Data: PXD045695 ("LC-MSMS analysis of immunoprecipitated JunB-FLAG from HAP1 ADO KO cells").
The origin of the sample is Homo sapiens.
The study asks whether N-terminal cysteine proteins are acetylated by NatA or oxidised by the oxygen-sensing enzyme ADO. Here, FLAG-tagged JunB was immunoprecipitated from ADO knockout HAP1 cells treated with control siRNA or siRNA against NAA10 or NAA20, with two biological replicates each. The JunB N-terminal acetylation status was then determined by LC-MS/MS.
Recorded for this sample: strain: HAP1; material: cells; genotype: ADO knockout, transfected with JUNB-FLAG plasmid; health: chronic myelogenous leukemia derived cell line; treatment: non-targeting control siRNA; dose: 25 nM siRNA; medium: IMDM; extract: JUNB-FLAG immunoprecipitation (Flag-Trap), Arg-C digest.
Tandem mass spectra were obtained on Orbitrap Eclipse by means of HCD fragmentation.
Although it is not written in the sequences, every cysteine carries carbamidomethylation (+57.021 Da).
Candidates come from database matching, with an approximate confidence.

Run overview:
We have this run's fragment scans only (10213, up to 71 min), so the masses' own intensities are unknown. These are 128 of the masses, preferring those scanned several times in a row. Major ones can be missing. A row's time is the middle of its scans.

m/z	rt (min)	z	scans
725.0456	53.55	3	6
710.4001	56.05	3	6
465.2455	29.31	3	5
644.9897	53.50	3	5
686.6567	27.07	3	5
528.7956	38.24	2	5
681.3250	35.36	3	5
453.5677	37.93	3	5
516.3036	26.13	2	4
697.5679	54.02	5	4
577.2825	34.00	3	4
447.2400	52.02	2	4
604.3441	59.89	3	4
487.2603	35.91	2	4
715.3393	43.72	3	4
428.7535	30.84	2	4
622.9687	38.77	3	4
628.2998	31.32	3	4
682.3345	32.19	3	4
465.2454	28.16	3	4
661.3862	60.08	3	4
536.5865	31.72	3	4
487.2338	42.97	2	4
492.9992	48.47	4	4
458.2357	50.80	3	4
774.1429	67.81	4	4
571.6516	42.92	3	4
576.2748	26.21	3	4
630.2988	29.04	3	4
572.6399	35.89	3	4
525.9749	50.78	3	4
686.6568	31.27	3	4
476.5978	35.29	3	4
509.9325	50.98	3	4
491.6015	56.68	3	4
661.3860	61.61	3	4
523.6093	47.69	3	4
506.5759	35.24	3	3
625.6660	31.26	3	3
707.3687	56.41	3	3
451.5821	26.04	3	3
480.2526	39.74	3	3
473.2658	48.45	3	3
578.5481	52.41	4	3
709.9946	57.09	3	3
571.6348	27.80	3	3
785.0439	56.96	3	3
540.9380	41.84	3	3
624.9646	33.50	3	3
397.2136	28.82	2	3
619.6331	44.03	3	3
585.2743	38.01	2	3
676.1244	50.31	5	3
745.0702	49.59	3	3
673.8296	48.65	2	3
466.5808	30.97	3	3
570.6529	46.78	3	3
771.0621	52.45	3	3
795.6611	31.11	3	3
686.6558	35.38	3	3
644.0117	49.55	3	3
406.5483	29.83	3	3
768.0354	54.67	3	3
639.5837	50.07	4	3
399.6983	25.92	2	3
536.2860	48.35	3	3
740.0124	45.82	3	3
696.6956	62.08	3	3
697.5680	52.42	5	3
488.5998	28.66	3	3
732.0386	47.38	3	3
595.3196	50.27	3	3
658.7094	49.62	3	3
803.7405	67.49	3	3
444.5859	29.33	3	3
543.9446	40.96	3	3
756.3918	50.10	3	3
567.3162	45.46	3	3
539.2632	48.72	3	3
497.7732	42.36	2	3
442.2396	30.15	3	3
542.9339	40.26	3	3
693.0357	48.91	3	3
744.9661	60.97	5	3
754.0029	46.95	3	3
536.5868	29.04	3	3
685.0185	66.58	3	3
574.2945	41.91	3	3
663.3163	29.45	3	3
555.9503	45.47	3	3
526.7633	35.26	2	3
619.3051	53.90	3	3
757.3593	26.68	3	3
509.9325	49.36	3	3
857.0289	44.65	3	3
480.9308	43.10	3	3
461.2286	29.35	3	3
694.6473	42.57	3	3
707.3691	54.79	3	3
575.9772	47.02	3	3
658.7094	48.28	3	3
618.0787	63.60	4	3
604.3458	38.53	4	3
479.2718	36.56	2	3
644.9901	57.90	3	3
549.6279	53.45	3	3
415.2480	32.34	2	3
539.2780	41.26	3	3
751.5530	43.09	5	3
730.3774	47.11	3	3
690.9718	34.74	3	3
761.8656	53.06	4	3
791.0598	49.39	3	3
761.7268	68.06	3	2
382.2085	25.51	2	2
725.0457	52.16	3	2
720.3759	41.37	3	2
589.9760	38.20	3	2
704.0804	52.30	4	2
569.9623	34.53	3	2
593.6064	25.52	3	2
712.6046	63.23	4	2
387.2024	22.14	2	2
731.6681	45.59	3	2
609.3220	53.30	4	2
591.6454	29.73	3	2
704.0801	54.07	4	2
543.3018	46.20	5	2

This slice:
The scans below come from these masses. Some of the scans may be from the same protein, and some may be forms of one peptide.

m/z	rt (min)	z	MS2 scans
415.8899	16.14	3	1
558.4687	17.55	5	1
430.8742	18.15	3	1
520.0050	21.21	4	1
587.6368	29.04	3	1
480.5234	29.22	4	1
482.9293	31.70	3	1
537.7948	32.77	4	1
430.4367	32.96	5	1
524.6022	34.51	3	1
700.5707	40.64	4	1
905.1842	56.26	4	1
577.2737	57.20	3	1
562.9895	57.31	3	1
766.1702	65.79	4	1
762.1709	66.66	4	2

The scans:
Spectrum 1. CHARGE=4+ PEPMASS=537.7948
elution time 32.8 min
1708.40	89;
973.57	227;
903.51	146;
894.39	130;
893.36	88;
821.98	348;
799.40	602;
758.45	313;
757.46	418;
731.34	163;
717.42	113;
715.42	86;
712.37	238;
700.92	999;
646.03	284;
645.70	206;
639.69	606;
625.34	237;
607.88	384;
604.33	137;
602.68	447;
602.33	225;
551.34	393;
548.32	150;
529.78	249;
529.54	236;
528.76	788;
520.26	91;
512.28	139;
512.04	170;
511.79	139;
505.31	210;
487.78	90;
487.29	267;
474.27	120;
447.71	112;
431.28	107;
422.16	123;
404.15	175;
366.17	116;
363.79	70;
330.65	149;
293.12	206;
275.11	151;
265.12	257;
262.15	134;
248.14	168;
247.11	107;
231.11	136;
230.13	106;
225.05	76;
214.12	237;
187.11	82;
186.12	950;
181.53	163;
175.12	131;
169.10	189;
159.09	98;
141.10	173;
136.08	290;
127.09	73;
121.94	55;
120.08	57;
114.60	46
Peaks accounted for: 175.12: y1 +R | 431.28: y3 +QK | 973.57: y8 | 487.29: y8++ | 551.34: y9++ +K | 607.88: y10++ +L | 700.92: y11++ +W | 757.46: y12++ +I | 505.31: y12+++ | 821.98: y13++ +E | 548.32: y13+++ | 903.51: y14++ +Y | 602.68: y14+++ | 645.70: y15+++ +E | 214.12: b2 +NV | 731.34: b6-NH3 | 186.12: a2 | 265.12: int. EY-CO | 275.11: int. EY-H2O | 293.12: int. EY | 404.15: int. EYE-H2O | 422.16: int. EYE | 136.08: immonium Y | 159.09: immonium W | 646.03: y15+++ iso1
Rank 1: NVEYEIWLKSKQAQQKR, very high

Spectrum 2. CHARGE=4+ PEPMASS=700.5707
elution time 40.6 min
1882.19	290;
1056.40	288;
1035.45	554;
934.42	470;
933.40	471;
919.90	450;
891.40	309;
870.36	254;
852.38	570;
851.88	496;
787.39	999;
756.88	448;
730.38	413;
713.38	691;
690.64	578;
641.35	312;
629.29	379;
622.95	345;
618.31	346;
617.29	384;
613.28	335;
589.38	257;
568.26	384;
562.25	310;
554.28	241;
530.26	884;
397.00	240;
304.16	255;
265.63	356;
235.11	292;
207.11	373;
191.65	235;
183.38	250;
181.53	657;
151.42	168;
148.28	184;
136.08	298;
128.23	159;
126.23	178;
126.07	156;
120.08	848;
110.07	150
Peaks accounted for: 304.16: y2 +ER | 530.26: y4 +PE | 265.63: y4++ | 617.29: y5 +S | 730.38: y6 +L | 787.39: y7 +G | 629.29: b5 | 891.40: b7 +FD | 851.88: b14++ | 568.26: b14+++ | 933.40: b15++ +Y | 1035.45: b17++ +FG | 690.64: b17+++ | 110.07: immonium H | 120.08: immonium F | 136.08: immonium Y | 852.38: b14++ iso1
Rank 1: ERVEDFDHTSRESNYFGLSPEER, high

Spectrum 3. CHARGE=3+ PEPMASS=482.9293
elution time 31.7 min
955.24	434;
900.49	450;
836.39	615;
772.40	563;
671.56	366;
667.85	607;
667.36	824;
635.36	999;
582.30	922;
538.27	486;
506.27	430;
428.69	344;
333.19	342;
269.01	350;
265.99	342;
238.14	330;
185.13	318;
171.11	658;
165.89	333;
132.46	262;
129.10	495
Peaks accounted for: 333.19: y3 +ASR | 836.39: y7 | 582.30: y10++ +AQK | 667.36: y12++ +GL | 171.11: b2 +LG | 538.27: y9-NH3++ | 635.36: y12-CH4SO++
Rank 1: LGLAQKLM(ox)DQASR, high

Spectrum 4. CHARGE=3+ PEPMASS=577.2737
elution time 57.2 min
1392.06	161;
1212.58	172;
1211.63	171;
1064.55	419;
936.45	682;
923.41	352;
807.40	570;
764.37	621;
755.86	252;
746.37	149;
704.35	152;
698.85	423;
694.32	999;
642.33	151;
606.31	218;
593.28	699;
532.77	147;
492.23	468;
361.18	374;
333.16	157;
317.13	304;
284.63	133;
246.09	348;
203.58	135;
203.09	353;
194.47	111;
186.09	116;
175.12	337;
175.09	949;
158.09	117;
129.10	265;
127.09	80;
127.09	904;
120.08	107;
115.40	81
Peaks accounted for: 175.12: y1 +R | 361.18: y3 +AD | 492.23: y4 +M | 593.28: y5 +T | 694.32: y6 +T | 807.40: y7 +I | 936.45: y8 +E | 1064.55: y9 +K | 532.77: y9++ | 606.31: y10++ +F | 698.85: y12++ +NA | 764.37: y13++ +M | 203.09: b2 +AM | 923.41: b8 | 158.09: y1-NH3 | 755.86: y13-NH3++ | 175.09: a2 | 186.09: int. NA | 246.09: int. MN | 317.13: int. MNA | 333.16: int. NAF | 120.08: immonium F
Rank 1: AMMNAFKEITTMADR, very high

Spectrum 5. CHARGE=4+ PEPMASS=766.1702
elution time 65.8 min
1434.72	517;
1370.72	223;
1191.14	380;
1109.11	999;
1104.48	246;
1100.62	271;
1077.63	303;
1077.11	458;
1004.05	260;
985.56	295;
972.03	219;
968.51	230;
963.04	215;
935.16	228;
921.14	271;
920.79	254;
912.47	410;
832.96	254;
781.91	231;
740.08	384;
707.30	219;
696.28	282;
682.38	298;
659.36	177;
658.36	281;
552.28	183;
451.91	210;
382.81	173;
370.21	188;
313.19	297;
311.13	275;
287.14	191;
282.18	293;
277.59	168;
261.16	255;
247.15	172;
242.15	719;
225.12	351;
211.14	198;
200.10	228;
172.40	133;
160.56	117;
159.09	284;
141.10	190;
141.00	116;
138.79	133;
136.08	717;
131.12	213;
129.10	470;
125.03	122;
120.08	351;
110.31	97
Peaks accounted for: 696.28: y5 | 1434.72: y12 | 781.91: y13++ +K | 968.51: y16++ +IFI | 1004.05: y17++ +A | 1109.11: y19++ +PI | 242.15: b2 +LQ | 370.21: b3 +Q | 682.38: b6 +AQL | 1077.11: y19-CH4SO++ | 1100.62: y19-NH3++ | 225.12: b2-NH3 | 552.28: b5-NH3 | 282.18: int. PIA | 313.19: int. AQL | 120.08: immonium F | 136.08: immonium Y
Rank 1: LQQAQLYPIAIFIKPKSIEALM(ox)EMNR, low; or LQQAQLYPIAIFIKPKSIEALMEM(ox)NR, low

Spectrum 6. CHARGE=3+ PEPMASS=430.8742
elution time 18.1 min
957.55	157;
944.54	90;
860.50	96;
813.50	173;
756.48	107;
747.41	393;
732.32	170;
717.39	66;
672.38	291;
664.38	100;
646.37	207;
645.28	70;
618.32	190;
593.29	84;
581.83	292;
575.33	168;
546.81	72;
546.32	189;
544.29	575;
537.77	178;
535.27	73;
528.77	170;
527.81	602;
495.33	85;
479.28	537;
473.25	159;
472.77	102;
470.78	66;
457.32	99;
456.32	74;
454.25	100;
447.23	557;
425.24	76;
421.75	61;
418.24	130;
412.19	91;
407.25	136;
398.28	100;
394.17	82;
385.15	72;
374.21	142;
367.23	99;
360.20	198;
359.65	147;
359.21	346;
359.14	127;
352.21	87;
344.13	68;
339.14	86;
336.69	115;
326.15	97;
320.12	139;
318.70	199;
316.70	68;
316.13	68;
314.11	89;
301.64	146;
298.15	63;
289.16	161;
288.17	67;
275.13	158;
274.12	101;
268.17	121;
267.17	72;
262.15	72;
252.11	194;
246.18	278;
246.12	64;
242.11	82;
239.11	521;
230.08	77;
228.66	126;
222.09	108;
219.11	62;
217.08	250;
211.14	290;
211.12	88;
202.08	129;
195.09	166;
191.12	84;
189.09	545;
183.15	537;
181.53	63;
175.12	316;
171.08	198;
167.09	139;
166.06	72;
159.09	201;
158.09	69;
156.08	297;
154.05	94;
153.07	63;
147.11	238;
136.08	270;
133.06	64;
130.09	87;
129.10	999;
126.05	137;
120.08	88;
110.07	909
Peaks accounted for: 175.12: y1 +R | 262.15: y2 +S | 359.21: y3 +P | 544.29: y5 +GQ | 672.38: y6 +K | 336.69: y6++ | 473.25: y8++ +SW | 537.77: y9++ +E | 217.08: b2 +SE | 158.09: y1-NH3 | 528.77: y9-H2O++ | 593.29: y10-H2O++ | 189.09: a2 | 159.09: immonium W
Rank 1: SEESWKGQPSR, very high

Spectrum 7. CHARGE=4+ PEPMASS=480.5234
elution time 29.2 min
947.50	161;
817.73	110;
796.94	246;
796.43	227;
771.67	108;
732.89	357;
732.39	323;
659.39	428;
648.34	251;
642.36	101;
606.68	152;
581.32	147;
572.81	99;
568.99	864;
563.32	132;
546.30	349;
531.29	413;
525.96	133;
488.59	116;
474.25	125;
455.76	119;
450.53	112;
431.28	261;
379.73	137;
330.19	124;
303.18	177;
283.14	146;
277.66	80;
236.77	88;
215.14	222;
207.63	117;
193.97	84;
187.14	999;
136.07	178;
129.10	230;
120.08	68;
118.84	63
Peaks accounted for: 303.18: y2 +QR | 431.28: y3 +K | 546.30: y4 +D | 659.39: y5 +L | 330.19: y5++ | 379.73: y6++ +V | 732.39: y11++ | 488.59: y11+++ | 796.43: y12++ +K | 531.29: y12+++ | 568.99: y13+++ +L | 606.68: y14+++ +L | 215.14: b2 +TL | 581.32: b9++ | 207.63: y3-NH3++ | 642.36: y5-NH3 | 572.81: b9-NH3++ | 187.14: a2 | 136.07: immonium Y | 732.89: y11++ iso1 | 796.94: y12++ iso1
Rank 1: TLLKERYQEVLDKQR, very high

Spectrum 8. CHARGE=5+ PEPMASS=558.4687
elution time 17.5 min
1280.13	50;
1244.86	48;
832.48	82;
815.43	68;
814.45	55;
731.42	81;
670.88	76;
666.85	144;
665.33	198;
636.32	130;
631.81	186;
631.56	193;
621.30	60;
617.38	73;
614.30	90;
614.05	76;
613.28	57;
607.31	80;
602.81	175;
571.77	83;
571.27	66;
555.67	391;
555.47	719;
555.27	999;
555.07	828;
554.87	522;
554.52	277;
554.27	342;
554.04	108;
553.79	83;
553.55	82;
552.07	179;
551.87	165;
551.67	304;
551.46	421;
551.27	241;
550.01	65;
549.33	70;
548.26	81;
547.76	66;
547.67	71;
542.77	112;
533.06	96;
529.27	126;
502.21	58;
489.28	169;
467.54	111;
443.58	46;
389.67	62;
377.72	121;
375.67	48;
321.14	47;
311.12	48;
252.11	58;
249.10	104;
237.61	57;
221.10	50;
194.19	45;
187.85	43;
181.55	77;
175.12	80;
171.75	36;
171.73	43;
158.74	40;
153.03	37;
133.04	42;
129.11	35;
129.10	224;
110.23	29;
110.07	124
Peaks accounted for: 175.12: y1 +R | 489.28: y4 +NLS | 617.38: y5 +K | 377.72: y6++ +H | 529.27: y9++ +SSE | 602.81: y10++ +F | 666.85: y11++ +K | 607.31: y16+++ | 636.32: y17+++ +S | 665.33: y18+++ +S | 571.27: b5 | 249.10: b2-NH3 | 321.14: b6-NH3++ | 389.67: b7-NH3++ | 554.87: precursor-H2O^5 | 555.07: precursor-NH3^5 | 110.07: immonium H | 555.27: precursor-NH3^5 iso1 | 555.47: precursor-NH3^5 iso2 | 555.67: precursor-NH3^5 iso3
Rank 1: QHAFSSHSSGSQSQKFSSEHKNLSR, high

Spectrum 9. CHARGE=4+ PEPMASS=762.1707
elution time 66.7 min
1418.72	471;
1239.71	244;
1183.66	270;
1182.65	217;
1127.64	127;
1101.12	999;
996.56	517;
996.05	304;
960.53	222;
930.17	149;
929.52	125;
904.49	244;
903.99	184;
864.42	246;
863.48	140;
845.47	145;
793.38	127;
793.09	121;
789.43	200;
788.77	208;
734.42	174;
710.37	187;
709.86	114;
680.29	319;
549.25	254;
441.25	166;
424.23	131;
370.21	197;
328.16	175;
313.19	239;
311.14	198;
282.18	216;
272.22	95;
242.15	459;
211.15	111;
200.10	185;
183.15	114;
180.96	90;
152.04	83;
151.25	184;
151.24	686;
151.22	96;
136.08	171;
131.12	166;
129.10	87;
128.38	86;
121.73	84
Peaks accounted for: 549.25: y4 | 680.29: y5 +M | 793.38: y6 +L | 864.42: y7 +A | 1418.72: y12 | 709.86: y12++ | 903.99: y15++ +FIK | 960.53: y16++ +I | 996.05: y17++ +A | 1101.12: y19++ +PI | 734.42: y19+++ | 1182.65: y20++ +Y | 788.77: y20+++ | 242.15: b2 +LQ | 370.21: b3 +Q | 441.25: b4 +A | 845.47: b7 +QLY | 1239.71: b11 | 424.23: b4-NH3 | 183.15: int. PI-CO | 200.10: int. QA | 211.15: int. PI | 282.18: int. PIA | 313.19: int. AQL | 328.16: int. QQA | 136.08: immonium Y | 710.37: y12++ iso1 | 904.49: y15++ iso1 | 996.56: y17++ iso1
Rank 1: LQQAQLYPIAIFIKPKSIEALMEMNR, very high

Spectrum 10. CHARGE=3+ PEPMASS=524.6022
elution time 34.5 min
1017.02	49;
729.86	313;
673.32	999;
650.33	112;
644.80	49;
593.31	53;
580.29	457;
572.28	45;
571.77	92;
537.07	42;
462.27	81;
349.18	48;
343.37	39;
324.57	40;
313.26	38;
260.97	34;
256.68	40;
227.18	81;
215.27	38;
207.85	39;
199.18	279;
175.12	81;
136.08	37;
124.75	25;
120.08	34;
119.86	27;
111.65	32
Peaks accounted for: 175.12: y1 +R | 580.29: y10++ | 644.80: y11++ +E | 673.32: y12++ +G | 729.86: y13++ +L | 227.18: b2 +LL | 571.77: y10-NH3++ | 199.18: a2
Rank 1: LLGEPRWGQASSDR, high

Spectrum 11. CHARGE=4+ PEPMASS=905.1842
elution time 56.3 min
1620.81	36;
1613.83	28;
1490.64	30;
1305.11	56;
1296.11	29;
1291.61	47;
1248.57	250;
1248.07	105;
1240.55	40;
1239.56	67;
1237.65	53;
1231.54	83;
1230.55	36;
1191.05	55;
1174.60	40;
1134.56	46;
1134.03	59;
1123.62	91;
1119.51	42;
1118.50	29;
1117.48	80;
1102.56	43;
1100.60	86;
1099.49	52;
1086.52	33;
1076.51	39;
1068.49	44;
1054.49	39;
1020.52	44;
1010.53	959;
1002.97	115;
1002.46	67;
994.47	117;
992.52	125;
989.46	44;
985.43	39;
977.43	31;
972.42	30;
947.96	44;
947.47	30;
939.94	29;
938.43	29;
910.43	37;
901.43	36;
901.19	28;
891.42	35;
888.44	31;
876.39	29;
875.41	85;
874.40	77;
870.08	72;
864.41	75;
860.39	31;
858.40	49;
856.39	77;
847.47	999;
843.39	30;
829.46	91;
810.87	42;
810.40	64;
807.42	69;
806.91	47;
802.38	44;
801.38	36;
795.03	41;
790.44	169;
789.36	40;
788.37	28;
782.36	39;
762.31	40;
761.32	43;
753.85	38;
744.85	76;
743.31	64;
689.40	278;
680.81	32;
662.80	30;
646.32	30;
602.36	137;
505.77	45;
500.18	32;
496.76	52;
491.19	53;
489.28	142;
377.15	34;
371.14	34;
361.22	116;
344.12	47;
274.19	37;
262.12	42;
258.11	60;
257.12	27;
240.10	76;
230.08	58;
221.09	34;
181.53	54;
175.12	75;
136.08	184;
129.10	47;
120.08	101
Peaks accounted for: 175.12: y1 +R | 274.19: y2 +V | 361.22: y3 +S | 489.28: y4 +Q | 602.36: y5 +I | 689.40: y6 +S | 790.44: y7 +T | 847.47: y8 +G | 1010.53: y9 +Y | 505.77: y9++ | 1123.62: y10 +L | 1237.65: y11 +N | 258.11: b2 +EQ | 761.32: b6 | 874.40: b7 +I | 1002.46: b8 +Q | 1117.48: b9 +D | 1231.54: b10 +N | 753.85: b12++ +KF | 810.40: b13++ +I | 910.43: b15++ +EA | 1002.97: b17++ +GQ | 1076.51: b18++ +F | 1191.05: b20++ +ND | 1248.07: b21++ +N | 870.08: b22+++ +L | 1086.52: b28+++ | 829.46: y8-H2O | 992.52: y9-H2O | 496.76: y9-H2O++ | 891.42: y16-NH3++ | 240.10: b2-H2O | 371.14: b3-H2O | 500.18: b4-H2O | 743.31: b6-H2O | 856.39: b7-H2O | 985.43: b8-NH3 | 1099.49: b9-H2O | 744.85: b12-H2O++ | 801.38: b13-H2O++ | 901.43: b15-H2O++ | 994.47: b17-NH3++ | 1239.56: b21-NH3++ | 1296.11: b22-NH3++ | 221.09: int. YG | 230.08: int. DN | 257.12: int. AGQ | 262.12: int. FN | 344.12: int. NDN | 377.15: int. FND | 491.19: int. FNDN | 120.08: immonium F | 136.08: immonium Y | 1248.57: b21++ iso1
Rank 1: EQMEKDIQDNKFIEAGQFNDNLYGTSIQSVR, very high

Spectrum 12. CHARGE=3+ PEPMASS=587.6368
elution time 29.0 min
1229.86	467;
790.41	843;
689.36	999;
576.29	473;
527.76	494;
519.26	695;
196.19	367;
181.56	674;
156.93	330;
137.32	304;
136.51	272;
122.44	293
Peaks accounted for: 519.26: y4 | 689.36: y6 +GL | 790.41: y7 +T | 527.76: b10-H2O++
Rank 1: MQAKAAELQTGLETNR, low

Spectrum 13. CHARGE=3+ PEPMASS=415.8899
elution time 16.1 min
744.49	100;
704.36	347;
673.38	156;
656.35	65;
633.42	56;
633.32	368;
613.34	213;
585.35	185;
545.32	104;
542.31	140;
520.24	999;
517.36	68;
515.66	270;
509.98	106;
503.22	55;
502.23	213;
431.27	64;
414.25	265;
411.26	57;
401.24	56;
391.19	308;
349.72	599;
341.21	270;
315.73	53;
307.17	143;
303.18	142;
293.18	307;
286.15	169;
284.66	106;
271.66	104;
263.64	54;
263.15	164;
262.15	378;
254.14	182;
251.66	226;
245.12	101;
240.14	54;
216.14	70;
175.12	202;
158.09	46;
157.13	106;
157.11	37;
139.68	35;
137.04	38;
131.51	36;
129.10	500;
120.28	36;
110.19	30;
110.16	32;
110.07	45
Peaks accounted for: 175.12: y1 +R | 262.15: y2 +S | 391.19: y3 +E | 520.24: y4 +E | 633.32: y5 +I | 704.36: y6 +A | 286.15: b2 +RE | 414.25: b3 +K | 542.31: b4 +Q | 271.66: b4++ | 613.34: b5 +A | 307.17: b5++ | 157.11: y1-H2O | 158.09: y1-NH3 | 245.12: y2-NH3 | 502.23: y4-H2O | 585.35: a5
Rank 1: REKQAIEESR, very high

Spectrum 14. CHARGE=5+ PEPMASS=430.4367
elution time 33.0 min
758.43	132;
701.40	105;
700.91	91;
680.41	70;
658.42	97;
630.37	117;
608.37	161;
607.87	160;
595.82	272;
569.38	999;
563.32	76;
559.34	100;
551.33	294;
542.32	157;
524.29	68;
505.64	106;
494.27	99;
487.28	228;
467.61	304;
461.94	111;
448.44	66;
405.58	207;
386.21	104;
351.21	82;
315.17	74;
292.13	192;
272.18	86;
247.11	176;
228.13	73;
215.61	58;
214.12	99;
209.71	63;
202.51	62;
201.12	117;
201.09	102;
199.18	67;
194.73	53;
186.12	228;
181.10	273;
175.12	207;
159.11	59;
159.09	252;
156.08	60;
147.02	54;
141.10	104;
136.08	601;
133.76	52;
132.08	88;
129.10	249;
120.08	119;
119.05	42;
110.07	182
Same neutral mass as scan 1, in a different charge state and at about the same time. Recurring here: scan 1's b2, y1, y8++, y9++, y10++ and y11++.
Peaks accounted for: 175.12: y1 +R | 630.37: y5 | 758.43: y6 +Q | 487.28: y8++ +SK | 551.33: y9++ +K | 607.87: y10++ +L | 405.58: y10+++ | 700.91: y11++ +W | 467.61: y11+++ | 214.12: b2 +NV | 542.32: y9-H2O++ | 186.12: a2 | 315.17: a3 | 136.08: immonium Y | 159.09: immonium W | 608.37: y10++ iso1
Rank 1: NVEYEIWLKSKQAQQKR, very high

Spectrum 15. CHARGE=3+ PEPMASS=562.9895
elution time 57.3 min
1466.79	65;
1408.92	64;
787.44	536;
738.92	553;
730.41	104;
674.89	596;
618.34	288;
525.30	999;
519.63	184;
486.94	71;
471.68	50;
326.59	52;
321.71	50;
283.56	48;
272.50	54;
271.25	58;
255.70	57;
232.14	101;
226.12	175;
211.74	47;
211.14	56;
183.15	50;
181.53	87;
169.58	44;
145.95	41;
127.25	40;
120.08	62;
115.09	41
Peaks accounted for: 232.14: y2 +GR | 618.34: y10++ | 674.89: y11++ +L | 738.92: y12++ +Q | 787.44: y13++ +P | 525.30: y13+++ | 211.14: b2 +IP | 730.41: y12-NH3++ | 183.15: a2 | 226.12: int. PQ
Rank 1: IPQLLLERYVTEGR, high

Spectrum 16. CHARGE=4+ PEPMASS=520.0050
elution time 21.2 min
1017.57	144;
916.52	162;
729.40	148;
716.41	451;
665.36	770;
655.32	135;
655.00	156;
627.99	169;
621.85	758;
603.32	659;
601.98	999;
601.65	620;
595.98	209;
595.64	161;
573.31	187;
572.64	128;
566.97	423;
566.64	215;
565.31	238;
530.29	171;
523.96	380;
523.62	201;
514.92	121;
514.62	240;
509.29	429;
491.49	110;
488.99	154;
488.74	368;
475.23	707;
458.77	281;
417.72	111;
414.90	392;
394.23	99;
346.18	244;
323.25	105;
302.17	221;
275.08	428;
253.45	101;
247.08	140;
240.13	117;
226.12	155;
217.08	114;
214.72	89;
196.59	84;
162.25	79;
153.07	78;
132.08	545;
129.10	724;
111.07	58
Peaks accounted for: 346.18: y3 +GNR | 475.23: y4 +E | 603.32: y5 +K | 302.17: y5++ | 716.41: y6 +L | 916.52: y8 +SI | 458.77: y8++ | 1017.57: y9 +T | 509.29: y9++ | 573.31: y10++ +Q | 621.85: y11++ +P | 414.90: y11+++ | 665.36: y12++ +S | 729.40: y13++ +K | 572.64: y15+++ +EE | 601.65: y16+++ +S | 655.00: y17+++ +C | 275.08: b2 +NC | 247.08: a2 | 217.08: int. SE | 226.12: int. PQ | 601.98: y16+++ iso1
Rank 1: NCSEEKSPQTSILKEGNR, very high

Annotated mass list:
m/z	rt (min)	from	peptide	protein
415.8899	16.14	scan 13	REKQAIEESR	OTUD4
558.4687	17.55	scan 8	QHAFSSHSSGSQSQKFSSEHKNLSR	OTUD4
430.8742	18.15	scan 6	SEESWKGQPSR	OTUD4
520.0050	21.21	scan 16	NCSEEKSPQTSILKEGNR	RNF214
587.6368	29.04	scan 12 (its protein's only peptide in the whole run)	MQAKAAELQTGLETNR (uncertain)	CEP57, if the peptide is right (rests on one peptide)
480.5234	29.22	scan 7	TLLKERYQEVLDKQR	RNF214
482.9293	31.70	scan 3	LGLAQKLM(ox)DQASR	NAA10 (or a close relative)
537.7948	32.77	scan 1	NVEYEIWLKSKQAQQKR	OTUD4
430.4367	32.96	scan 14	NVEYEIWLKSKQAQQKR	OTUD4
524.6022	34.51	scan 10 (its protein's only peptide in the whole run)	LLGEPRWGQASSDR	ZNF48 (rests on one peptide)
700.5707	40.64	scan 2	ERVEDFDHTSRESNYFGLSPEER	OTUD4
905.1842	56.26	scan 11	EQMEKDIQDNKFIEAGQFNDNLYGTSIQSVR	DLG3
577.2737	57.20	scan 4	AMMNAFKEITTMADR	GTF2B
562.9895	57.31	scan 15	IPQLLLERYVTEGR	DHX30
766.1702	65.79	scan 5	LQQAQLYPIAIFIKPKSIEALM(ox)EMNR (site uncertain)	DLG3
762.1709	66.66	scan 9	LQQAQLYPIAIFIKPKSIEALMEMNR	DLG3

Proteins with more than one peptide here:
- Scans 1, 2, 6, 8, 13 and 14: 5 peptides of OTU domain-containing protein 4 (OTUD4, Q01804). These scans cover residues 258-274, 389-413, 425-457 and 1069-1079 of its 1114 residues.
- Scans 5, 9 and 11: 2 peptides of Disks large homolog 3 (DLG3, Q92796). These scans cover residues 680-710 and 731-756 of its 817 residues.
- Scans 7 and 16: 2 peptides of RING finger protein 214 (RNF214, Q8ND24). These scans cover residues 148-165 and 234-248 of its 703 residues.